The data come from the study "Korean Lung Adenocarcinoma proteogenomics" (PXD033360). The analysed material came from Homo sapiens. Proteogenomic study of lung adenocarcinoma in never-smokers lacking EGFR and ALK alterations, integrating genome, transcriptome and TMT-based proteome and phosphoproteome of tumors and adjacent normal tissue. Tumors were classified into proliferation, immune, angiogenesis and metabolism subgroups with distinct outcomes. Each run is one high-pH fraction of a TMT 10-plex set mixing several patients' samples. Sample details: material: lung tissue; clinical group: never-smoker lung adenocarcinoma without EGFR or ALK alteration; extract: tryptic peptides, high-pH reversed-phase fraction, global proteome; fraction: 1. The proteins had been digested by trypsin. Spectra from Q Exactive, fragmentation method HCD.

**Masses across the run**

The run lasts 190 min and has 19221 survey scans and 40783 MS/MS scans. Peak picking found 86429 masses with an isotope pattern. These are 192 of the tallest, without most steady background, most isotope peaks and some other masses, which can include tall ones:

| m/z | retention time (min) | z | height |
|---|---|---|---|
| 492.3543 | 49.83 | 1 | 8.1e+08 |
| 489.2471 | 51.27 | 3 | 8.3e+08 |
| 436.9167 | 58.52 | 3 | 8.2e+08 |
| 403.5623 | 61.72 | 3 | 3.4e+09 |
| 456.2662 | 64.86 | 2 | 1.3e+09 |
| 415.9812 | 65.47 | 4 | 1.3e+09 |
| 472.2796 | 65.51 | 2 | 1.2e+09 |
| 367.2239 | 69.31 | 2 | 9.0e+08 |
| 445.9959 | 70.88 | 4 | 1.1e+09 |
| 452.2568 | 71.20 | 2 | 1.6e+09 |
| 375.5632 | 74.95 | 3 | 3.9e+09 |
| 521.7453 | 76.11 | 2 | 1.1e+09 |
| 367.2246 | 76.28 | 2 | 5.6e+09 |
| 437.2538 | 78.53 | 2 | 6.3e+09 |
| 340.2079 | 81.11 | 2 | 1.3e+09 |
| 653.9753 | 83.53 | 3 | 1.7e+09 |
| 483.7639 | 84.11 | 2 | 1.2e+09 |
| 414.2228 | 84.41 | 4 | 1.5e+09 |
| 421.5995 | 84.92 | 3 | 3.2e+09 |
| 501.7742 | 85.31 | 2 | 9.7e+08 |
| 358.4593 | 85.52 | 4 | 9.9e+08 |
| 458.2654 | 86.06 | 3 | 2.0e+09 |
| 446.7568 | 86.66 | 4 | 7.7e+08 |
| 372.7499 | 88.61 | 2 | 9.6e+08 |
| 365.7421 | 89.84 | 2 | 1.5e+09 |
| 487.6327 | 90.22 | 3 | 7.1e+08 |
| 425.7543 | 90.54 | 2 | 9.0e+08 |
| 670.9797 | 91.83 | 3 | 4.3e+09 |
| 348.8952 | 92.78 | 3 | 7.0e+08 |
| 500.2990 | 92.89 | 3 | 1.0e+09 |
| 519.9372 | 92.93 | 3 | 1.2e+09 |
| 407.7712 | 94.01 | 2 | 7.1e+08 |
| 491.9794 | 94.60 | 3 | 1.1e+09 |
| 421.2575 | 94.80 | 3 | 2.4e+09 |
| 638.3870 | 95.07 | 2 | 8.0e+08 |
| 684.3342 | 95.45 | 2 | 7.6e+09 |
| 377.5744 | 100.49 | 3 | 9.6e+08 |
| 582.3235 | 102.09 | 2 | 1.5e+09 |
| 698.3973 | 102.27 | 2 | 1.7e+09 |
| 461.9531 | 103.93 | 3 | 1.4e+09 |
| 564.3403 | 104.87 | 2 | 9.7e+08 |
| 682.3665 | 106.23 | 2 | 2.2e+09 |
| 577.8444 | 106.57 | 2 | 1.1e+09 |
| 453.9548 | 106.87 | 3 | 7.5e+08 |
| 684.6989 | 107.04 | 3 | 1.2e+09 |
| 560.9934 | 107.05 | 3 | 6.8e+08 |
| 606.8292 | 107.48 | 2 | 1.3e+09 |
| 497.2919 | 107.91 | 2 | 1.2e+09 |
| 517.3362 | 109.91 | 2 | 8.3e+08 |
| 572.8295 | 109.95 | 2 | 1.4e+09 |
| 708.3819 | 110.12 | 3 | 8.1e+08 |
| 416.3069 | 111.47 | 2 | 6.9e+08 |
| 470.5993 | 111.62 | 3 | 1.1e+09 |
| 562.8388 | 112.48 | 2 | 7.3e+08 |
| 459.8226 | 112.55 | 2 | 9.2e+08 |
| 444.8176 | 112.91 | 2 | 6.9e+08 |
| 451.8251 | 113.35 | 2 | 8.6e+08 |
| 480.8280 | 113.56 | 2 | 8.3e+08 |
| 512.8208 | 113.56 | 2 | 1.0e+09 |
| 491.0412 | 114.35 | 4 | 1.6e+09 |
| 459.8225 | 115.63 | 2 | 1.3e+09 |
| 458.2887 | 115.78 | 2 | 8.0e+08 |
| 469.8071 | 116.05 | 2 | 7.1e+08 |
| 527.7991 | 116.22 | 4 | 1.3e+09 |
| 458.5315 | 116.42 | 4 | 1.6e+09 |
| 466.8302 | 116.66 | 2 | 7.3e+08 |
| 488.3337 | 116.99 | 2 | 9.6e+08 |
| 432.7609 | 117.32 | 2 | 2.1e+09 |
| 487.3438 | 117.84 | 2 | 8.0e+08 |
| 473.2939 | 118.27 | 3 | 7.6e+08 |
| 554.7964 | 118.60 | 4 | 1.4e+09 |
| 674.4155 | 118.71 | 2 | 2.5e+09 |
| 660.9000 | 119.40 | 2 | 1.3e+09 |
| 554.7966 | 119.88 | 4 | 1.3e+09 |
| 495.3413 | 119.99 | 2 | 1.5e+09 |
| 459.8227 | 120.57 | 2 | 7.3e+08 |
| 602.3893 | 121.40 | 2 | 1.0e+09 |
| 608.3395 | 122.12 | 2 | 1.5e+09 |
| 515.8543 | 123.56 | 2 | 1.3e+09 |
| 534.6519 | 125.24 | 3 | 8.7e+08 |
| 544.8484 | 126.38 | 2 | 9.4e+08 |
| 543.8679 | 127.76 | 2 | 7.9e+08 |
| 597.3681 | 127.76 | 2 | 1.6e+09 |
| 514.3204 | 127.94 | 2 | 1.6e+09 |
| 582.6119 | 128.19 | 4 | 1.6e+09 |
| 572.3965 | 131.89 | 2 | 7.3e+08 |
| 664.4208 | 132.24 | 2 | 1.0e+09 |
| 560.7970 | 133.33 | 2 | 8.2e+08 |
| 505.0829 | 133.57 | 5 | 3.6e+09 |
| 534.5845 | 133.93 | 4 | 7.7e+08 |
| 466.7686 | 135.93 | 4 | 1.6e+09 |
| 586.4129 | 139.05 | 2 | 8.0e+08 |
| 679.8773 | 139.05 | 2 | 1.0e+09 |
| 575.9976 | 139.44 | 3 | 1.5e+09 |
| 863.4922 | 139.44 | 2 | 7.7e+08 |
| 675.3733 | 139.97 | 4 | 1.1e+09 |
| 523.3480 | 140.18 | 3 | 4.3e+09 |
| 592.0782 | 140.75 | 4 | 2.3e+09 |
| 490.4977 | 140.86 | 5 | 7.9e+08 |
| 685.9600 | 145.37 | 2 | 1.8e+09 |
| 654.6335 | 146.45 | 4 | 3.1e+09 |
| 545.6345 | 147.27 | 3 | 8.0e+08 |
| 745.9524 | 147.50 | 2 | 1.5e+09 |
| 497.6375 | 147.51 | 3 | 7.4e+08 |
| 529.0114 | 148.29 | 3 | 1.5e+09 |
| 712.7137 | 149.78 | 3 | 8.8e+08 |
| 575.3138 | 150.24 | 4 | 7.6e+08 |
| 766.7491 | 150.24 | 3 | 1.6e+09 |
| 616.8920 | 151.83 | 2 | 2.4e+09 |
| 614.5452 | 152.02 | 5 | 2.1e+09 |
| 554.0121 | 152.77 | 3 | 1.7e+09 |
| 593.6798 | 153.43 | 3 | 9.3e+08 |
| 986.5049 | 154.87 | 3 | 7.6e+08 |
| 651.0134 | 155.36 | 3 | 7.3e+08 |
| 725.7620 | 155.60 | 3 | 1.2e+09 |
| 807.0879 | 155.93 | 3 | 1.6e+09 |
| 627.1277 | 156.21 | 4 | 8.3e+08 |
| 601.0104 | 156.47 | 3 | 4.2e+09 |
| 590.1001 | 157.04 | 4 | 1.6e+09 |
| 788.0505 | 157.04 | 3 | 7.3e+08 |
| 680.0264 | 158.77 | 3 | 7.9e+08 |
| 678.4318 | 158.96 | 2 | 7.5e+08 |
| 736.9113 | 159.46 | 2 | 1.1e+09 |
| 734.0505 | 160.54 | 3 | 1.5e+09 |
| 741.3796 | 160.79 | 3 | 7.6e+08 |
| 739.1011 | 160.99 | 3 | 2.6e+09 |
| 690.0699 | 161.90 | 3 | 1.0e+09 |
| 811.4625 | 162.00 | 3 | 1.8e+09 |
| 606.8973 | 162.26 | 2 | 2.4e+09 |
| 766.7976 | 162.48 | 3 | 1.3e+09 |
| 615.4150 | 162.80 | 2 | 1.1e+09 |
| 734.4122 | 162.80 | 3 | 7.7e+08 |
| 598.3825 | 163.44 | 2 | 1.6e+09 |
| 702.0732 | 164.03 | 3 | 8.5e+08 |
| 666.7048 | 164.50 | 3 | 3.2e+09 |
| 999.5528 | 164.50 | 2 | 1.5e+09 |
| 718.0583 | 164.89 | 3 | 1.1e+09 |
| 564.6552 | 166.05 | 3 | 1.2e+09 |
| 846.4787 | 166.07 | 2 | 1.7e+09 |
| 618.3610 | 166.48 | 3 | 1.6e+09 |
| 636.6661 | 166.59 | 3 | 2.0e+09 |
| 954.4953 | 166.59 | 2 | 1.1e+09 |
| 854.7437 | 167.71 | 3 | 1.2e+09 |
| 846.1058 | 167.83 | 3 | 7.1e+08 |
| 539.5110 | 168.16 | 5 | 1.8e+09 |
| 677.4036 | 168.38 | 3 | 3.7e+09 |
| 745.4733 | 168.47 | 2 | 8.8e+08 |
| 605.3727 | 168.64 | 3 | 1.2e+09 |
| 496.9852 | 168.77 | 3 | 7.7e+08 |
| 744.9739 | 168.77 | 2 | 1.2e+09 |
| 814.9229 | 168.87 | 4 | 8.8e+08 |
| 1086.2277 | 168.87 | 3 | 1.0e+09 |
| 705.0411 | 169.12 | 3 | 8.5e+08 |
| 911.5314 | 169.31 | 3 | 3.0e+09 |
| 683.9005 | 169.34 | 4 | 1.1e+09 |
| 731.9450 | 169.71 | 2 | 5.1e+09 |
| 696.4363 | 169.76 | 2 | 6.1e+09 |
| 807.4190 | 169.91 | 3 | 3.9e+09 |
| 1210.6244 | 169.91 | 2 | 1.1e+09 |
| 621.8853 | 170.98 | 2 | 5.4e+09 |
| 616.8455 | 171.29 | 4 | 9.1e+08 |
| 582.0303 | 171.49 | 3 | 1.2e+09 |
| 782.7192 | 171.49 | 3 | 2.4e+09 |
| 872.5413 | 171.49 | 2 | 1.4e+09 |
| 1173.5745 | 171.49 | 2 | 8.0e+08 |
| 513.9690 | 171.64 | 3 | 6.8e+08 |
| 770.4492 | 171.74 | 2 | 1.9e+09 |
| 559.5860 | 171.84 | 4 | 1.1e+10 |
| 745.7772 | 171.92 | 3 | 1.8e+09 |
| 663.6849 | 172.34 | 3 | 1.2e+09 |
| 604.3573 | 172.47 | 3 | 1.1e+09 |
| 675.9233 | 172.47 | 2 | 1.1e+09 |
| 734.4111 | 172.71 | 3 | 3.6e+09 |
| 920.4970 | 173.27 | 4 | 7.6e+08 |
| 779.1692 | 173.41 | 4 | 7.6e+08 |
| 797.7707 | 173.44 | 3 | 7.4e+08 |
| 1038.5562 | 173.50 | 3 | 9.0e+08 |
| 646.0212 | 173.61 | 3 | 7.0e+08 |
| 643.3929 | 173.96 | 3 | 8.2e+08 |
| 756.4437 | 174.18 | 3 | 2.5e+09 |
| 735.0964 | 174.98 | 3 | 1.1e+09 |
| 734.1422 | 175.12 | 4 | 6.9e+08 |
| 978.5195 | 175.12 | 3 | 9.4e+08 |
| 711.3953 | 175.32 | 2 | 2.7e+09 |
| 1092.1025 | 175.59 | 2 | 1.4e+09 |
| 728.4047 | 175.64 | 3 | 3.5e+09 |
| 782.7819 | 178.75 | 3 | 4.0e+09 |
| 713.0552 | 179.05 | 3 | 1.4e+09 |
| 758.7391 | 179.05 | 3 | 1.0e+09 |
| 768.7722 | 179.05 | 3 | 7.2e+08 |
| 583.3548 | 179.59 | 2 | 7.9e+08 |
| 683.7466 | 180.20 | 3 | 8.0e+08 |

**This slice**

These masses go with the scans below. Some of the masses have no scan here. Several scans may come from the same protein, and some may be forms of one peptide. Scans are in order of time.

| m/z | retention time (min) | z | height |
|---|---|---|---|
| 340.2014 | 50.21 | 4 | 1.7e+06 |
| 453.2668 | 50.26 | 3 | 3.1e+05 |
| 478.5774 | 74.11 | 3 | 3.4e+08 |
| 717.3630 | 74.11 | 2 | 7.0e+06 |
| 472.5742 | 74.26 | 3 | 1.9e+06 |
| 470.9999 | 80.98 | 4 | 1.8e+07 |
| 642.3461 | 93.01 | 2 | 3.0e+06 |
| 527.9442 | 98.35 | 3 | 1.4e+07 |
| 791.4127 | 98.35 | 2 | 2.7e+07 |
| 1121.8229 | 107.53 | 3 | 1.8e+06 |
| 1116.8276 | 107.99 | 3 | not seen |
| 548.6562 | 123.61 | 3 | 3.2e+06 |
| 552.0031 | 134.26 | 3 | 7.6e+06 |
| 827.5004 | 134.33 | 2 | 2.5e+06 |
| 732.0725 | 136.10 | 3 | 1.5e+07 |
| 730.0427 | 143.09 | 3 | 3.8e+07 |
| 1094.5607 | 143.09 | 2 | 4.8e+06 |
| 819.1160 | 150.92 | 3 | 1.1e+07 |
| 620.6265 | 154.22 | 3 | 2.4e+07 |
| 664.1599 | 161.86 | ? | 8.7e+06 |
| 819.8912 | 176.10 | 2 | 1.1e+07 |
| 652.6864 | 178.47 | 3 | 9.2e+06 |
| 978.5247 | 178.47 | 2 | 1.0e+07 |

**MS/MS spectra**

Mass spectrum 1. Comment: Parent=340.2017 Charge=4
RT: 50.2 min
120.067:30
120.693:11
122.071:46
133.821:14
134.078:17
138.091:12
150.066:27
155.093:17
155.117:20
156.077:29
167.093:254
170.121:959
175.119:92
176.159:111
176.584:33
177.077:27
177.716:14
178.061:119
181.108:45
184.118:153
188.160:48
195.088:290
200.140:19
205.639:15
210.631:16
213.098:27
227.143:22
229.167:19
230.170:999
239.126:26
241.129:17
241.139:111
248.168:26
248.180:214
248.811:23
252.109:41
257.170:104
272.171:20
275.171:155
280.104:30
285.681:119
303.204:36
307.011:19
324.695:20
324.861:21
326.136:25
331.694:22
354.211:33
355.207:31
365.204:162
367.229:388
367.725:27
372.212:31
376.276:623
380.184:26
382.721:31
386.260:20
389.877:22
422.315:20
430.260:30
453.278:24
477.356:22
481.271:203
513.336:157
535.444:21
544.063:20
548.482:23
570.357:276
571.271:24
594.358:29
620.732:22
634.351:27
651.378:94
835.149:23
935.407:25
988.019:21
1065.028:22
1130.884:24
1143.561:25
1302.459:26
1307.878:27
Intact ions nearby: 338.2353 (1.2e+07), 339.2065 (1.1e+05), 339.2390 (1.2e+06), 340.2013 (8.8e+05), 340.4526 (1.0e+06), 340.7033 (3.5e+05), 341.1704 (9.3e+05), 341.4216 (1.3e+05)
Interpreted peaks:
y1	376.276
y2	513.336
y2++	257.170
y3	570.357
y3++	285.681
y4++	354.211
y5++	382.721
b1	367.229
b1++	184.118
b2	481.271
b2++	241.139
b3	594.358
b4	651.378
b4-NH3	634.351
a2	453.278
int(GHG)	252.109
tag ion	230.170
Ranking: {"[TMT6plex]-HNLGHGHK[TMT6plex]": "99%"}
From: Kininogen-1 (KNG1, P01042)

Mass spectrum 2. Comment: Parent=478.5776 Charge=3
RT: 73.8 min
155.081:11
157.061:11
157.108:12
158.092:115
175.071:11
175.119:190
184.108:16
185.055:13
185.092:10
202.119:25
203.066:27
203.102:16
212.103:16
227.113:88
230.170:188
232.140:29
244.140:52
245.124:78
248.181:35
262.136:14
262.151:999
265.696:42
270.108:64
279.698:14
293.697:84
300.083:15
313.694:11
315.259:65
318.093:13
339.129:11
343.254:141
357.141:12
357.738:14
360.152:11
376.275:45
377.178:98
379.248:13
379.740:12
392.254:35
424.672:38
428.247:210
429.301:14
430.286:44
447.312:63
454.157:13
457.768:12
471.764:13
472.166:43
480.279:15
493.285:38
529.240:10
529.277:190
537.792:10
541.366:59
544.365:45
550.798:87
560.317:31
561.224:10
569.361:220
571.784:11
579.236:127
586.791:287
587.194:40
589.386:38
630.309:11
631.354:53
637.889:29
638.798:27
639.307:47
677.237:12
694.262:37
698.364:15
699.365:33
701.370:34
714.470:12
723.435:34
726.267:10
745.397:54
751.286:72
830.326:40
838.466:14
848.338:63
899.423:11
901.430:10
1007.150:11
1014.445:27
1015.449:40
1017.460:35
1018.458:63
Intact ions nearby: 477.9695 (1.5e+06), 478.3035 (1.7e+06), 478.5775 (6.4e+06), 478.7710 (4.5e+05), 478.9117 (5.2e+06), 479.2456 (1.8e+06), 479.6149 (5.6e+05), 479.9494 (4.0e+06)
Interpreted peaks:
y1	175.119
y2	262.151
y3	377.178
y5	579.236
y6	694.262
y7	751.286
y8	848.338
y8++	424.672
b1	343.254
b2	430.286
b3++	293.697
b6++	428.247
b7++	471.764
b8++	529.277
b9++	586.791
b10++	630.309
y1-H2O	157.108
y1-NH3	158.092
y2-H2O	244.140
y2-NH3	245.124
y3-NH3	360.152
y5-H2O	561.224
y6-NH3	677.237
y8-H2O	830.326
b3-NH3	569.361
b5-NH3	723.435
b6-NH3	838.466
a1	315.259
int(PG)	155.081
int(DS-CO)	175.071
int(DS-H2O)	185.055
int(DS)	203.066
int(PGD)	270.108
int(DSD-H2O)	300.083
int(DSD)	318.093
int(PGDS)	357.141
int(PGDSD)	472.166
int(PGDSDD)	587.194
tag ion	230.170
Ranking: {"[TMT6plex]-ISRPGDSDDSR": "99%"}
From: Heterogeneous nuclear ribonucleoprotein L (HNRNPL, P14866)

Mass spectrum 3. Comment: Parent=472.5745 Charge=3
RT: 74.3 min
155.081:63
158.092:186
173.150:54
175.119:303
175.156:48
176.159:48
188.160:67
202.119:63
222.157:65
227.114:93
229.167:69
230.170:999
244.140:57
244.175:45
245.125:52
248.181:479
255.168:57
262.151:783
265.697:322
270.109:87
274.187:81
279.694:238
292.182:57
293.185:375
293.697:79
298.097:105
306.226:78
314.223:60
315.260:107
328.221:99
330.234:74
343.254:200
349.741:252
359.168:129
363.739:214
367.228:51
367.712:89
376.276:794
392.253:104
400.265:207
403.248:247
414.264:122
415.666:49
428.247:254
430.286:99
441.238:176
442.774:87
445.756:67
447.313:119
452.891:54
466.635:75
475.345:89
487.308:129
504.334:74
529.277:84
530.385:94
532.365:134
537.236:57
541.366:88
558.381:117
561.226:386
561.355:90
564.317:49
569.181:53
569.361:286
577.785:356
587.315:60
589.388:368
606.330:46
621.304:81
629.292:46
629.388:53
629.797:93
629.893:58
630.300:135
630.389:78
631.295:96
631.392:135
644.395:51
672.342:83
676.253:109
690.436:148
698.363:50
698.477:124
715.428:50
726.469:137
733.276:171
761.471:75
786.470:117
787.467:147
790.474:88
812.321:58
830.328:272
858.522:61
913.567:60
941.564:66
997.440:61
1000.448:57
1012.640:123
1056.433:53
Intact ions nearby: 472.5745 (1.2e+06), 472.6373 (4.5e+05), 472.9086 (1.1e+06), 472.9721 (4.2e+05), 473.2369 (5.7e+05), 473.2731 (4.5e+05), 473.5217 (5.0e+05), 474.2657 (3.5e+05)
Relative to scan 2, this peptide measures about 18.01 Da lighter. The peaks in common include that scan's b1, b2, b3++, b6++, b8++, y1 and y2. Shifted by that mass, divided by the ion's charge: that scan's b9++ to 577.785, b10++ to 621.304, y3 to 359.168, y5 to 561.226, y6 to 676.253.
Interpreted peaks:
y1	175.119
y2	262.151
y3	359.168
y5	561.226
y6	676.253
y7	733.276
y8	830.328
y8++	415.666
y10++	537.236
b1	343.254
b2	430.286
b3++	293.697
b6++	428.247
b8++	529.277
b9++	577.785
b10++	621.304
y1-NH3	158.092
y2-H2O	244.140
y2-NH3	245.125
y8-H2O	812.321
y10-NH3	1056.433
b3-NH3	569.361
a1	315.260
int(PGD)	270.109
int(PGDSDD[Dehydrated])	569.181
tag ion	230.170
Ranking: {"[TMT6plex]-ISRPGDSDD[Dehydrated]SR": "85%", "other": "15%"}
From: Heterogeneous nuclear ribonucleoprotein L (HNRNPL, P14866)

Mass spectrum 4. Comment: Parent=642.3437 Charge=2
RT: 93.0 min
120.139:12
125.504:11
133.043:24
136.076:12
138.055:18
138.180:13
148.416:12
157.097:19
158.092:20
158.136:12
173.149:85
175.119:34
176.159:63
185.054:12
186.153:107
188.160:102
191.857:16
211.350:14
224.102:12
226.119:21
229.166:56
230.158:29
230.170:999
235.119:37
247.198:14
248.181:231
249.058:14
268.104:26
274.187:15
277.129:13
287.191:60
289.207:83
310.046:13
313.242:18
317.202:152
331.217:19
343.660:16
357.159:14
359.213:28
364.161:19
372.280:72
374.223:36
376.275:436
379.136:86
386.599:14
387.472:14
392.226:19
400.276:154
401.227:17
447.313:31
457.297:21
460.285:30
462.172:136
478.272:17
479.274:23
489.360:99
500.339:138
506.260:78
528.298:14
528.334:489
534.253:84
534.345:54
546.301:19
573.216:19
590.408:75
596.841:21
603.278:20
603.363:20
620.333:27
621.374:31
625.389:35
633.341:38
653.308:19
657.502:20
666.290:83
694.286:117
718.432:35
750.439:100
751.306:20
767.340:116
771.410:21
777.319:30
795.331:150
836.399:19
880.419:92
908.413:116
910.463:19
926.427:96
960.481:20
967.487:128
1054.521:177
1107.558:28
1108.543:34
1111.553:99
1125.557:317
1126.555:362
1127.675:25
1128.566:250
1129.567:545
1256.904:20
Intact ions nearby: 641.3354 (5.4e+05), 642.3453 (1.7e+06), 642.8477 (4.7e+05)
Interpreted peaks:
y1	376.275
y2	489.360
y3	590.408
y4	750.439
y5	910.463
y6	967.487
b1	317.202
b2	374.223
b3	534.253
b4	694.286
b5	795.331
b6	908.413
b5-H2O	777.319
a1	289.207
a3	506.260
a4	666.290
a5	767.340
a6	880.419
prec-H2O++	633.341
immonium C(cam)	133.043
tag ion	230.170
Ranking: {"[TMT6plex]-SGC[Carbamidomethyl]C[Carbamidomethyl]TLK[TMT6plex]": "99%"}
From: Heterogeneous nuclear ribonucleoprotein L (HNRNPL, P14866)

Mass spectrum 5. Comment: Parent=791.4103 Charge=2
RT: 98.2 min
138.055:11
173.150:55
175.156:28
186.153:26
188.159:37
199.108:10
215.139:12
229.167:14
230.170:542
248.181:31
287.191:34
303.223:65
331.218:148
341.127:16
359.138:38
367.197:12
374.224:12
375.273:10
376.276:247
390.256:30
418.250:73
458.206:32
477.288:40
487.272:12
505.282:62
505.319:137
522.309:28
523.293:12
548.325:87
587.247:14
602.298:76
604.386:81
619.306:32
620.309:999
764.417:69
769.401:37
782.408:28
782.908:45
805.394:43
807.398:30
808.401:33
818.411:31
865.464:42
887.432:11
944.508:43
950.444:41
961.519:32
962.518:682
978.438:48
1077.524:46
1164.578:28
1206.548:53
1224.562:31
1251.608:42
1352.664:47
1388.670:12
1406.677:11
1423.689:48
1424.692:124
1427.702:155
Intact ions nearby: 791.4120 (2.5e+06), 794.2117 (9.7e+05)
Interpreted peaks:
y1	376.276
y2	505.319
y3	604.386
y4	764.417
y5	865.464
y6	962.518
y8	1164.578
y9	1251.608
b1	331.218
b2	418.250
b3	505.282
b4	620.309
b6	818.411
b7	978.438
b9	1206.548
y6-H2O	944.508
b3-H2O	487.272
b4-H2O	602.298
a1	303.223
a2	390.256
a3	477.288
a7	950.444
prec-H2O++	782.408
prec-NH3++	782.908
int(PT)	199.108
int(PTC[Carbamidomethyl]-H2O)	341.127
int(PTC[Carbamidomethyl])	359.138
int(PTC[Carbamidomethyl]V)	458.206
int(PTC[Carbamidomethyl]VE)	587.247
tag ion	230.170
Ranking: {"[TMT6plex]-TSSDPTC[Carbamidomethyl]VEK[TMT6plex]": "99%"}
From: Exportin-1 (XPO1, O14980)

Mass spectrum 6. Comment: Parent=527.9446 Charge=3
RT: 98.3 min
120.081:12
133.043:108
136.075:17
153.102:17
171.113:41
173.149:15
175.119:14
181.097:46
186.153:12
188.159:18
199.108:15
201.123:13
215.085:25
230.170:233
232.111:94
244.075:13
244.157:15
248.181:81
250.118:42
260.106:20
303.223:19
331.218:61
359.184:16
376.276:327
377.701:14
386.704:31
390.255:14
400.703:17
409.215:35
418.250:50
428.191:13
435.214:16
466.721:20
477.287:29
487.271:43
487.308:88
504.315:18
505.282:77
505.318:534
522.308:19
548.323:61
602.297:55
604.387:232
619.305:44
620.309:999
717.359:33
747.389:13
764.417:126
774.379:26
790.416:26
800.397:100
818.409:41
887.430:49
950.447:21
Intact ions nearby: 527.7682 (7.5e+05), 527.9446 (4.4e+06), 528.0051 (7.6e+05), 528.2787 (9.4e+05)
The same neutral mass as scan 5, at another charge and at about the same time. Shared peaks include that scan's b2, b3, b4, b6, y1, y2, y3 and y4.
Interpreted peaks:
y1	376.276
y2	505.318
y3	604.387
y4	764.417
b1	331.218
b2	418.250
b3	505.282
b4	620.309
b5	717.359
b6	818.409
y2-H2O	487.308
y2-H2O++	244.157
y4-NH3	747.389
b3-H2O	487.271
b4-H2O	602.297
b6-H2O	800.397
a1	303.223
a2	390.255
a3	477.287
a6	790.416
int(PT-CO)	171.113
int(PT-H2O)	181.097
int(PT)	199.108
int(C[Carbamidomethyl]V-CO)	232.111
int(C[Carbamidomethyl]V)	260.106
immonium C(cam)	133.043
tag ion	230.170
Ranking: {"[TMT6plex]-TSSDPTC[Carbamidomethyl]VEK[TMT6plex]": "99%"}
From: Exportin-1 (XPO1, O14980)

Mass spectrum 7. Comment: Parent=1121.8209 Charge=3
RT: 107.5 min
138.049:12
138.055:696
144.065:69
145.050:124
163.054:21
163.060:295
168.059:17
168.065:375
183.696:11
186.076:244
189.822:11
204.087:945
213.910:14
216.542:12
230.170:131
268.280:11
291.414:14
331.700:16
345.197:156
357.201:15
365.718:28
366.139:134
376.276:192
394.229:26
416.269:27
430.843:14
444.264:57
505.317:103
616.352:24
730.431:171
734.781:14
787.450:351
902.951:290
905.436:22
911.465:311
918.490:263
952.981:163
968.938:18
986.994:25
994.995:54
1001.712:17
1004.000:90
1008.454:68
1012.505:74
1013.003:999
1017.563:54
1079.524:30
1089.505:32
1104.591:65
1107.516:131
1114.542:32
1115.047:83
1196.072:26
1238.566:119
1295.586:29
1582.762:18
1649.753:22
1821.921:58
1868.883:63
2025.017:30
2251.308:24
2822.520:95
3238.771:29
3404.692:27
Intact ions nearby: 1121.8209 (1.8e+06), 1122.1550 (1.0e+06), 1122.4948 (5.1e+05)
Interpreted peaks:
y1	376.276
y2	505.317
y4	730.431
y4++	365.718
y5	787.450
y5++	394.229
y6	918.490
y7	1017.563
y8	1104.591
b1	345.197
b2	444.264
y3-NH3	616.352
y4-NH3++	357.201
a2	416.269
ox HexNAc fragment	138.055
ox HexNAc fragment	144.065
ox HexNAc-2H2O	168.065
ox HexNAc-H2O	186.076
ox HexNAc	204.087
ox HexHexNAc	366.139
Y0++	911.465
Y1++	1013.003
Y2++	1114.542
Y0	1821.921
Y1	2025.017
tag ion	230.170
Y2++ 13C	1115.047
Ranking: {"[TMT6plex]-DVN[Glycan:HexNAc2Hex7]C[Carbamidomethyl]SVMGPQEK[TMT6plex] at M+1": "90%"}
From: Dipeptidyl peptidase 1 (CTSC, P53634)

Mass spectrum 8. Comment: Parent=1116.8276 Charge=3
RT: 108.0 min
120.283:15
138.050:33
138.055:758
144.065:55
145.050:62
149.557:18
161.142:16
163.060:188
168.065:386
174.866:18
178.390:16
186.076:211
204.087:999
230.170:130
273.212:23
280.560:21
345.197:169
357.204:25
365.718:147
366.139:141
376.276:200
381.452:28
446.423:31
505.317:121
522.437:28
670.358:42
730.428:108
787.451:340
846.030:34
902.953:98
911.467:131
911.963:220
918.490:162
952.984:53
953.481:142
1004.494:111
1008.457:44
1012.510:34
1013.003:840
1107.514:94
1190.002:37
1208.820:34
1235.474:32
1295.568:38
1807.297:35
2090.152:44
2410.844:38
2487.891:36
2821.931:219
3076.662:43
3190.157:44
Interpreted peaks:
y1	376.276
y2	505.317
y4	730.428
y4++	365.718
y5	787.451
y6	918.490
b1	345.197
y4-NH3++	357.204
ox HexNAc fragment	138.055
ox HexNAc fragment	144.065
ox HexNAc-2H2O	168.065
ox HexNAc-H2O	186.076
ox HexNAc	204.087
ox HexHexNAc	366.139
Y0++	911.467
Y1++	1013.003
tag ion	230.170
Y0++ 13C	911.963
Ranking: {"[TMT6plex]-DVNC[Carbamidomethyl]SVMGPQEK[TMT6plex] carrying about 1525 Da of N-glycan of unsettled composition, taking the precursor as the M+2 isotope peak": "90%"}
From: Dipeptidyl peptidase 1 (CTSC, P53634)

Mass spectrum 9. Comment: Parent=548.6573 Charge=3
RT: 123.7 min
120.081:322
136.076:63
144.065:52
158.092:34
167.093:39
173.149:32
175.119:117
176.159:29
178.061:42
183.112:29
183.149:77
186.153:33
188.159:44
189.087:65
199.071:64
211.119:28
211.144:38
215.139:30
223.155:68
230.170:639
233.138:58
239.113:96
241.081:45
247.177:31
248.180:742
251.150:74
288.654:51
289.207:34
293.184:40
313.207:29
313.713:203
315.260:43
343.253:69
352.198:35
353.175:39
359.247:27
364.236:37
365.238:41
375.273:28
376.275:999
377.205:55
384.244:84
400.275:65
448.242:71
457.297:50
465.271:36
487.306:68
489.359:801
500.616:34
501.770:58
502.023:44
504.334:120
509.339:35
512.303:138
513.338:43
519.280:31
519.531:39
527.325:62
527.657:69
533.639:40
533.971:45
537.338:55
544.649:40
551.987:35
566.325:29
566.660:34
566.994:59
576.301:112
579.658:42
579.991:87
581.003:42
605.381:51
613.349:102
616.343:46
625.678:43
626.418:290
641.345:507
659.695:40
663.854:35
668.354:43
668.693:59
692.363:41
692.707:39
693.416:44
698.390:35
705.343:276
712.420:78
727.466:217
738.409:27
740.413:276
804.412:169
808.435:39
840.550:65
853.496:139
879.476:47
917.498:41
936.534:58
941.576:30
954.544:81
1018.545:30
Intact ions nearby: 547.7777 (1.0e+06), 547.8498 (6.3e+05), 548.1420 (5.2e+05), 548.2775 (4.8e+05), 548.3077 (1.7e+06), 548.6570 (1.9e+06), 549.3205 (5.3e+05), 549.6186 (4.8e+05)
Interpreted peaks:
y1	376.275
y2	489.359
y3	626.418
y3++	313.713
y4	727.466
y4++	364.236
y5	840.550
b1	377.205
b2	448.242
b3	576.301
b4	705.343
b5	804.412
b6	917.498
b7	1018.545
y1-NH3	359.247
b2-CH4SO	384.244
b3-CH4SO	512.303
b4-CH4SO	641.345
b5-CH4SO	740.413
b6-CH4SO	853.496
b7-CH4SO	954.544
prec-CH4SO+++	527.325
int(LTH)	352.198
tag ion	230.170
prec-CH4SO+++ 13C	527.657
Ranking: {"[TMT6plex]-M[Oxidation]AQEVLTHLK[TMT6plex]": "99%"}
From: Exportin-1 (XPO1, O14980)

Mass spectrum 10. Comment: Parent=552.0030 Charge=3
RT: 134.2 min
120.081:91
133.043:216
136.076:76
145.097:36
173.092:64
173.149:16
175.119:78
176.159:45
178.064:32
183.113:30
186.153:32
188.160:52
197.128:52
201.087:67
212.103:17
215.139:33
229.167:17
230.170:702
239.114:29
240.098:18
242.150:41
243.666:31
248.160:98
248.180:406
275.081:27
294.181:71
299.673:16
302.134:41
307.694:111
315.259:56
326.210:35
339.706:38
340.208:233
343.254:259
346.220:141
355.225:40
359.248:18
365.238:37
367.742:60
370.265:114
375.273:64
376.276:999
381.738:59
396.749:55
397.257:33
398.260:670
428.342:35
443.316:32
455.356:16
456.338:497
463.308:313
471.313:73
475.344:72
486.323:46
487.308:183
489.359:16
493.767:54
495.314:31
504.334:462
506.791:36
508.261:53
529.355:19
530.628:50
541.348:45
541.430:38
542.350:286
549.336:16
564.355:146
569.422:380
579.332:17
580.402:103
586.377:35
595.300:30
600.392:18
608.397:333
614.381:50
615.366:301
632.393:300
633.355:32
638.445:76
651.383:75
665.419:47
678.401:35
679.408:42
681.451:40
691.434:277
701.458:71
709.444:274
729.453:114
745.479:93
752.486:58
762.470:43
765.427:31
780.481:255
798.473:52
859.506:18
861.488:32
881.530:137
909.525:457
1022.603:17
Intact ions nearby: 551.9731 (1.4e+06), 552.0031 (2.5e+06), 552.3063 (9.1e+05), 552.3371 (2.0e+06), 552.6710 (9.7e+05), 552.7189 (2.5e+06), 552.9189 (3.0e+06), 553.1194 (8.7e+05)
Interpreted peaks:
y1	376.276
y2	504.334
y3	632.393
y4	745.479
b2	398.260
b3	495.314
b4	608.397
b5	709.444
b6	780.481
b7	909.525
b8	1022.603
y1-NH3	359.248
y2-H2O	486.323
y2-NH3	487.308
y3-H2O	614.381
y3-NH3	615.366
b5-H2O	691.434
b6-H2O	762.470
a2	370.265
a4	580.402
a5	681.451
a6	752.486
a7	881.530
int(TA-CO)	145.097
int(TA)	173.092
int(LT-H2O)	197.128
int(AE)	201.087
int(LT)	215.139
int(IQ)	242.150
int(TAE)	302.134
tag ion	230.170
Ranking: {"[TMT6plex]-PAPLTAEIQQK[TMT6plex]": "99%"}
From: Dipeptidyl peptidase 1 (CTSC, P53634)

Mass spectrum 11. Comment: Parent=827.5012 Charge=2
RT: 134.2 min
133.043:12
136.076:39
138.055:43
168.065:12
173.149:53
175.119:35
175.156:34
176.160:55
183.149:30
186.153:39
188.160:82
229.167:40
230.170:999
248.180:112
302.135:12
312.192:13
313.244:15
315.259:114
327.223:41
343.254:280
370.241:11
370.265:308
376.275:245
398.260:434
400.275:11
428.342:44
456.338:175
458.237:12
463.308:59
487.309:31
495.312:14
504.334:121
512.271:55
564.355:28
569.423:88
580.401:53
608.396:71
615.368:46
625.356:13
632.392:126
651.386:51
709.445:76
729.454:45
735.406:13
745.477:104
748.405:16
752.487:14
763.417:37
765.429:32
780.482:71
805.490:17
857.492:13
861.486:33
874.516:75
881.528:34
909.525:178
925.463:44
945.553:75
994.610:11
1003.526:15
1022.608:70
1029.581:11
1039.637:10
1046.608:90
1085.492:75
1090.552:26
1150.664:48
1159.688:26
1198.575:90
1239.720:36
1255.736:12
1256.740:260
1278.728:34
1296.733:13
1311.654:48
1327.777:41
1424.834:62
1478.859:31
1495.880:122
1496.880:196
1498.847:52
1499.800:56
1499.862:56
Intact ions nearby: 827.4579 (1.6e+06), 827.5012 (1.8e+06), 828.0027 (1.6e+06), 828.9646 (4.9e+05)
Same neutral mass as scan 10, at another charge and at about the same time. Shared peaks include that scan's b5, b6, b7, b8, y1, y2, y3 and y4.
Interpreted peaks:
y1	376.275
y2	504.334
y3	632.392
y4	745.477
y5	874.516
y6	945.553
y7	1046.608
y8	1159.688
y9	1256.740
y10	1327.777
b1	327.223
b2	398.260
b3	495.312
b4	608.396
b5	709.445
b6	780.482
b7	909.525
b8	1022.608
b9	1150.664
b10	1278.728
y2-NH3	487.309
y3-NH3	615.368
y5-NH3	857.492
y7-NH3	1029.581
y9-NH3	1239.720
a2	370.265
a4	580.401
a6	752.487
a7	881.528
a8	994.610
int(TAE)	302.135
int(PLT)	312.192
int(PLTAE)	512.271
int(PLTAEI)	625.356
tag ion	230.170
Ranking: {"[TMT6plex]-PAPLTAEIQQK[TMT6plex]": "99%"}
From: Dipeptidyl peptidase 1 (CTSC, P53634)

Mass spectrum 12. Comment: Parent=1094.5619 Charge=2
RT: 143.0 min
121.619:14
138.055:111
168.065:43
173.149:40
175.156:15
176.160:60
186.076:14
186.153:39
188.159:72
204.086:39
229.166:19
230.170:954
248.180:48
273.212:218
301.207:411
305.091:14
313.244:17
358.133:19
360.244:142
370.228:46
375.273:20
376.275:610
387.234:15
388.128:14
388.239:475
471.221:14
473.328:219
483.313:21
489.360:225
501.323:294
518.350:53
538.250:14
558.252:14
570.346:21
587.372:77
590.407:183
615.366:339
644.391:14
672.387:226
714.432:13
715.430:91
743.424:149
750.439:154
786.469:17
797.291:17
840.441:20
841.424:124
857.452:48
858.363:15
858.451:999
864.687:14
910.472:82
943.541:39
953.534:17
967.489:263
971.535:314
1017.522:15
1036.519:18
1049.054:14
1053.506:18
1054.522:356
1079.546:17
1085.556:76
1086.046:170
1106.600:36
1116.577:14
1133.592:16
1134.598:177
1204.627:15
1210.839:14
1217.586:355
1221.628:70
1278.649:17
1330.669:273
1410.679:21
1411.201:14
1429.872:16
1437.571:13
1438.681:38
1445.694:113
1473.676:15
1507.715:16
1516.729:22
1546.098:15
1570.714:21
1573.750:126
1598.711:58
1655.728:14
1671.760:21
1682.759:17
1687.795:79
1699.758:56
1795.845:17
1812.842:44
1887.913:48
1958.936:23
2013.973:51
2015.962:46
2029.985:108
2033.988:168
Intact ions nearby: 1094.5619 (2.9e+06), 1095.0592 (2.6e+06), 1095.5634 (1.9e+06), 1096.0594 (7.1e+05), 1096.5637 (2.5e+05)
Relative to scan 4, the neutral mass is about 904.44 Da heavier. Recurring here: that scan's y1, y2, y3, y4, y5 and y6. Shifted by that mass: scan 4's b1 to 1221.628 (b10 here), b2 to 1278.649 (b11 here), b3 to 1438.681 (b12 here), b4 to 1598.711 (b13 here), b5 to 1699.758 (b14 here).
Interpreted peaks:
y1	376.275
y2	489.360
y3	590.407
y4	750.439
y5	910.472
y6	967.489
y7	1054.522
y8	1217.586
y9	1330.669
y10	1445.694
y11	1516.729
y12	1573.750
y13	1687.795
y15	1887.913
b1	301.207
b2	388.239
b3	501.323
b4	615.366
b5	672.387
b6	743.424
b7	858.451
b8	971.535
b9	1134.598
b10	1221.628
b11	1278.649
b12	1438.681
b13	1598.711
b14	1699.758
b15	1812.842
y7-H2O	1036.519
b2-H2O	370.228
b3-H2O	483.313
b7-H2O	840.441
b7-NH3	841.424
b9-H2O	1116.577
a1	273.212
a2	360.244
a3	473.328
a4	587.372
a5	644.391
a6	715.430
a8	943.541
a9	1106.600
a12	1410.679
a13	1570.714
a14	1671.760
prec-H2O++	1085.556
prec-NH3++	1086.046
int(SGC[Carbamidomethyl])	305.091
int(NGAD)	358.133
tag ion	230.170
Ranking: {"[TMT6plex]-ASLNGADIYSGC[Carbamidomethyl]C[Carbamidomethyl]TLK[TMT6plex]": "99%"}
From: Heterogeneous nuclear ribonucleoprotein L (HNRNPL, P14866)

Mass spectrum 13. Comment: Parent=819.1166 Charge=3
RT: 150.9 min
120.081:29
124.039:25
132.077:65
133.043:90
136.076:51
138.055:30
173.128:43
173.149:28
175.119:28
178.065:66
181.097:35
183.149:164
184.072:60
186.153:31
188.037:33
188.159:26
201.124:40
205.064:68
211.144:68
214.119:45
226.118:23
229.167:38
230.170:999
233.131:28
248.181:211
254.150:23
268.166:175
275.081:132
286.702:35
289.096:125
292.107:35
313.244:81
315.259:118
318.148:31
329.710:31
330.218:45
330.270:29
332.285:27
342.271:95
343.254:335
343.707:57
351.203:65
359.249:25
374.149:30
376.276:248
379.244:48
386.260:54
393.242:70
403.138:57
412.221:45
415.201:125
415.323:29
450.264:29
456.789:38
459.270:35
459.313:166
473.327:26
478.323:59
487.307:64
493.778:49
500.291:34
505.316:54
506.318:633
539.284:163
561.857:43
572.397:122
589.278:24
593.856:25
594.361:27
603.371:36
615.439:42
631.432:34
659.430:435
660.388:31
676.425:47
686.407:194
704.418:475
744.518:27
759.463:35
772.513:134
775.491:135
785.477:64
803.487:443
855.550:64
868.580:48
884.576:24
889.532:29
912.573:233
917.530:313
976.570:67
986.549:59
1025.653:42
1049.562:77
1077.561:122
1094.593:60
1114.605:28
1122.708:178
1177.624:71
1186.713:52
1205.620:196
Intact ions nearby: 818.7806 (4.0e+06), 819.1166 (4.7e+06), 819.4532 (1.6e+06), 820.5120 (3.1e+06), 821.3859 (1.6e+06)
Interpreted peaks:
y1	376.276
b1	343.254
b2	506.318
b3	603.371
b4	704.418
b5	803.487
b6	917.530
b7	1077.561
b8	1205.620
y1-NH3	359.249
y2-CH4SO	459.313
y3-CH4SO	572.397
y4-CH4SO	659.430
y5-CH4SO	772.513
y7-CH4SO	976.570
y9-CH4SO	1186.713
b4-H2O	686.407
b5-H2O	785.477
a1	315.259
a2	478.323
a4	676.425
a5	775.491
a6	889.532
a7	1049.562
a8	1177.624
int(PLG)	268.166
int(LGM[Oxidation])	318.148
int(VNC[Carbamidomethyl])	374.149
int(NC[Carbamidomethyl]Q)	403.138
int(PTVN)	412.221
int(PLGM[Oxidation])	415.201
immonium C(cam)	133.043
immonium Y	136.076
tag ion	230.170
Ranking: {"[TMT6plex]-IYPTVNC[Carbamidomethyl]QPLGM[Oxidation]ISLM[Oxidation]K[TMT6plex]": "90%"}
From: Kininogen-1 (KNG1, P01042)

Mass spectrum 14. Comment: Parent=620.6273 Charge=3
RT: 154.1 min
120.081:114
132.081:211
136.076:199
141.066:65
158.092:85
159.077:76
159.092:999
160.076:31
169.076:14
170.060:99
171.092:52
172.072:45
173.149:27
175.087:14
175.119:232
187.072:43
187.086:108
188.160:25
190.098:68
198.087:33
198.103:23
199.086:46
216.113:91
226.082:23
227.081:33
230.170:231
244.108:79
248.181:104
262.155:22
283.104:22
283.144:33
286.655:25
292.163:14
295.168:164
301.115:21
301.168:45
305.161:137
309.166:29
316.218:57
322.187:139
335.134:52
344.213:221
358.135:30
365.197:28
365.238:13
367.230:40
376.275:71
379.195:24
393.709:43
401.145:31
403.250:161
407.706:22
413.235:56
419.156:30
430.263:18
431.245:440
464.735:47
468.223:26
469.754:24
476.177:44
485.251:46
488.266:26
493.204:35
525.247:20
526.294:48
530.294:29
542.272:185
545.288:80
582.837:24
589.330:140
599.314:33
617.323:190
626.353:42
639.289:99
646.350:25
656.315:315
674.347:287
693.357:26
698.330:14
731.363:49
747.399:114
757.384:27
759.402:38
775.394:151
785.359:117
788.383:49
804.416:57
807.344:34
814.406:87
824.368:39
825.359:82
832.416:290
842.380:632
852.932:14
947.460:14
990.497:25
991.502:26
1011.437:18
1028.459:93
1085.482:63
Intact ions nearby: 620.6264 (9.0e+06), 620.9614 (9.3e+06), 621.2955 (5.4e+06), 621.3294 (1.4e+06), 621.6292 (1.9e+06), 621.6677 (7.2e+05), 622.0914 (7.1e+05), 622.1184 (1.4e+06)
Interpreted peaks:
y1	175.119
y2	322.187
y3	485.251
y4	542.272
y5	656.315
y6	785.359
y7	842.380
y8	1028.459
y9	1085.482
b1	344.213
b2	431.245
b3	617.323
b4	674.347
b5	775.394
b6	832.416
y1-NH3	158.092
y2-NH3	305.161
y3-NH3	468.223
y4-NH3	525.247
y5-NH3	639.289
y7-H2O	824.368
y7-NH3	825.359
y8-NH3	1011.437
b2-H2O	413.235
b3-H2O	599.314
b5-H2O	757.384
b6-H2O	814.406
a1	316.218
a2	403.250
a3	589.330
a4	646.350
a5	747.399
a6	804.416
int(GT-H2O)	141.066
int(GT)	159.077
int(NG)	172.072
int(GE)	187.072
int(WG-CO)	216.113
int(WG)	244.108
int(GEN-H2O)	283.104
int(GEN)	301.115
int(NGY)	335.134
int(GENG)	358.135
immonium F	120.081
immonium Y	136.076
immonium W	159.092
tag ion	230.170
Ranking: {"[TMT6plex]-NSWGTGWGENGYFR": "99%"}
From: Dipeptidyl peptidase 1 (CTSC, P53634)

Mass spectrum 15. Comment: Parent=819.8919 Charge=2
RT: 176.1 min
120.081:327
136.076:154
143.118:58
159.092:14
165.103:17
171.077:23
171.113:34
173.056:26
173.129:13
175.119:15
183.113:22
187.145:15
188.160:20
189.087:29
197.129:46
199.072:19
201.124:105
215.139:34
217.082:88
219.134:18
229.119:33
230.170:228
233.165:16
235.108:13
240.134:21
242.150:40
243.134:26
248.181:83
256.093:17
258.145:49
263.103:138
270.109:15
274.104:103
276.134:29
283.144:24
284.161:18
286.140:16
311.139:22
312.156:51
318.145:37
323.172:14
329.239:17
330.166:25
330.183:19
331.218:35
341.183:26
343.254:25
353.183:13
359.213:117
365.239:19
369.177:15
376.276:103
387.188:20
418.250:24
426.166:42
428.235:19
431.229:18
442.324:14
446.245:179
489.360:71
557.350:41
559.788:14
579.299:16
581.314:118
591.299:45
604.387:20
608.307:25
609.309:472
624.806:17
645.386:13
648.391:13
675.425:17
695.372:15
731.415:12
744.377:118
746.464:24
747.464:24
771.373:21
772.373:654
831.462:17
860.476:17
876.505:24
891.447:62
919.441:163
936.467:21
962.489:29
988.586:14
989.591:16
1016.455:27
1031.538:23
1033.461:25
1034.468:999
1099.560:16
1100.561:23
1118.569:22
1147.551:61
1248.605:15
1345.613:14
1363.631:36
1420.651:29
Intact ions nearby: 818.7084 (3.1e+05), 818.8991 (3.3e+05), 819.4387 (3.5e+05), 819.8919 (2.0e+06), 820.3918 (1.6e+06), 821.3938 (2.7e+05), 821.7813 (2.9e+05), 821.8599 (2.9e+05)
Interpreted peaks:
y2	219.134
b1	359.213
b2	446.245
b3	609.309
b4	772.373
b5	919.441
b6	1034.468
b7	1147.551
b8	1248.605
b9	1363.631
b10	1420.651
y2-H2O	201.124
y3-H2O	258.145
b2-H2O	428.235
b3-H2O	591.299
b6-H2O	1016.455
b9-H2O	1345.613
a1	331.218
a2	418.250
a3	581.314
a4	744.377
a5	891.447
int(GL-CO)	143.118
int(GL)	171.113
int(DG)	173.056
int(LT-CO)	187.145
int(TD-CO)	189.087
int(LT-H2O)	197.129
int(TD-H2O)	199.072
int(LT)	215.139
int(TD)	217.082
int(DL)	229.119
int(FD-CO)	235.108
int(TDG-H2O)	256.093
int(FD)	263.103
int(TDG)	274.104
int(YF-CO)	283.144
int(DGL)	286.140
int(YF)	311.139
int(DLT-H2O)	312.156
int(DLT)	330.166
int(LTDG)	387.188
int(YFD)	426.166
immonium F	120.081
immonium Y	136.076
tag ion	230.170
Ranking: {"[TMT6plex]-ESYYFDLTDGLS": "99%"}
From: Kininogen-1 (KNG1, P01042)

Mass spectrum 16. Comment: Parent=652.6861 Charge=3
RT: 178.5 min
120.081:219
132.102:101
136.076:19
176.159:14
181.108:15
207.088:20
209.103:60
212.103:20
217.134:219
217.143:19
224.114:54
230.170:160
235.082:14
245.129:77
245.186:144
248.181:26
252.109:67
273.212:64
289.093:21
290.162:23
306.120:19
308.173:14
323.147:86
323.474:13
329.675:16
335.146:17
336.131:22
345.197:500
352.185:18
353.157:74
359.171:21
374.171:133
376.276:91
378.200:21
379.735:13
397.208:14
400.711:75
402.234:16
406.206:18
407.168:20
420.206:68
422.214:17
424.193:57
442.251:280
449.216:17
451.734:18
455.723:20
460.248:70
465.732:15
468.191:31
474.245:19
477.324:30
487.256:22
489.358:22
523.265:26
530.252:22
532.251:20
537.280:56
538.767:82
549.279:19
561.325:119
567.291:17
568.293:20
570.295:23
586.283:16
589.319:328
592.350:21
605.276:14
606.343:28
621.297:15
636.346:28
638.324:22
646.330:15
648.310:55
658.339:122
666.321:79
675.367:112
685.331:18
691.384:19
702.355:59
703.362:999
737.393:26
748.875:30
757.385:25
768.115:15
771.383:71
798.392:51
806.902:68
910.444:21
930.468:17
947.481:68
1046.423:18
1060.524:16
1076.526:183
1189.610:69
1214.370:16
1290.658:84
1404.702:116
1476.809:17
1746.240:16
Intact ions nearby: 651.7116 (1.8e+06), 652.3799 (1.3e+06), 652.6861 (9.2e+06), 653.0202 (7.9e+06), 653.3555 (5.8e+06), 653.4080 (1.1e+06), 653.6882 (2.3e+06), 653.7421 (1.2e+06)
Interpreted peaks:
y1	132.102
y2	245.186
b1	345.197
b2	442.251
b3	589.319
b4	703.362
b6	947.481
b7	1076.526
b8	1189.610
b9	1290.658
b10	1404.702
b11++	771.383
b12++	806.902
y12-H2O++	675.367
b12-NH3++	798.392
a3	561.325
int(HA-CO)	181.108
int(HA)	209.103
int(NP)	212.103
int(PF-CO)	217.134
int(NH-CO)	224.114
int(PF)	245.129
int(NH)	252.109
int(HAV)	308.173
int(NHA)	323.147
int(TNH-H2O)	335.146
int(TNH)	353.157
int(PFN)	359.171
int(PFE)	374.171
int(NHAV)	422.214
int(TNHA)	424.193
int(PFEL)	487.256
immonium F	120.081
tag ion	230.170
Ranking: {"[TMT6plex]-DPFNPFELTNHAVLL": "99%"}
From: Dipeptidyl peptidase 1 (CTSC, P53634)

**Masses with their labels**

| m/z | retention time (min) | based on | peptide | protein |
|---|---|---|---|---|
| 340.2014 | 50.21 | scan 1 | [TMT6plex]-HNLGHGHK[TMT6plex] | KNG1 |
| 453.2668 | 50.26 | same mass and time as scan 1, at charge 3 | [TMT6plex]-HNLGHGHK[TMT6plex] | KNG1 |
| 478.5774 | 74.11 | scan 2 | [TMT6plex]-ISRPGDSDDSR | HNRNPL |
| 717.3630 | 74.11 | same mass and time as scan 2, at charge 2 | [TMT6plex]-ISRPGDSDDSR | HNRNPL |
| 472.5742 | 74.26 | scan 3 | [TMT6plex]-ISRPGDSDD[Dehydrated]SR | HNRNPL |
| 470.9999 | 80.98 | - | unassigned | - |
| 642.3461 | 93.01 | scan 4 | [TMT6plex]-SGC[Carbamidomethyl]C[Carbamidomethyl]TLK[TMT6plex] | HNRNPL |
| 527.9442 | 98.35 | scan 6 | [TMT6plex]-TSSDPTC[Carbamidomethyl]VEK[TMT6plex] | XPO1 |
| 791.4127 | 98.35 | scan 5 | [TMT6plex]-TSSDPTC[Carbamidomethyl]VEK[TMT6plex] | XPO1 |
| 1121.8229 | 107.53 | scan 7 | [TMT6plex]-DVN[Glycan:HexNAc2Hex7]C[Carbamidomethyl]SVMGPQEK[TMT6plex] at M+1 | CTSC |
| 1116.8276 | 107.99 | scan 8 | [TMT6plex]-DVNC[Carbamidomethyl]SVMGPQEK[TMT6plex] with an N-glycan of about 1525 Da, composition not settled, taking the precursor as the M+2 isotope peak | CTSC |
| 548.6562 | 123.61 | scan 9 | [TMT6plex]-M[Oxidation]AQEVLTHLK[TMT6plex] | XPO1 |
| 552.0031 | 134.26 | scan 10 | [TMT6plex]-PAPLTAEIQQK[TMT6plex] | CTSC |
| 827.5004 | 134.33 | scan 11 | [TMT6plex]-PAPLTAEIQQK[TMT6plex] | CTSC |
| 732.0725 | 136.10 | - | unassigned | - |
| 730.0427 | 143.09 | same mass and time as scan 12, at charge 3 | [TMT6plex]-ASLNGADIYSGC[Carbamidomethyl]C[Carbamidomethyl]TLK[TMT6plex] | HNRNPL |
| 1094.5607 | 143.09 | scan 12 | [TMT6plex]-ASLNGADIYSGC[Carbamidomethyl]C[Carbamidomethyl]TLK[TMT6plex] | HNRNPL |
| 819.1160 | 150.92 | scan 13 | [TMT6plex]-IYPTVNC[Carbamidomethyl]QPLGM[Oxidation]ISLM[Oxidation]K[TMT6plex] | KNG1 |
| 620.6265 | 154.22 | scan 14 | [TMT6plex]-NSWGTGWGENGYFR | CTSC |
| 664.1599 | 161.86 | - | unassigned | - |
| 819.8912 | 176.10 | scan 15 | [TMT6plex]-ESYYFDLTDGLS | KNG1 |
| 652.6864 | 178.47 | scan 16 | [TMT6plex]-DPFNPFELTNHAVLL | CTSC |
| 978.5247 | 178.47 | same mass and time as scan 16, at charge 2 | [TMT6plex]-DPFNPFELTNHAVLL | CTSC |

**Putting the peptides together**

- Scans 1, 13 and 15: 3 peptides of Kininogen-1 (KNG1, P01042). These scans cover residues 364-380, 439-446 and 633-644 of its 644 residues.
- Scans 2, 3, 4 and 12: 3 peptides of Heterogeneous nuclear ribonucleoprotein L (HNRNPL, P14866). These scans cover residues 179-189 and 249-264 of its 589 residues.
- Scans 5, 6 and 9: 2 peptides of Exportin-1 (XPO1, O14980). These scans cover residues 45-54 and 113-122 of its 1071 residues.
- Scans 7, 8, 10, 11, 14 and 16: 4 peptides of Dipeptidyl peptidase 1 (CTSC, P53634). These scans cover residues 51-62, 217-227, 395-409 and 427-440 of its 463 residues.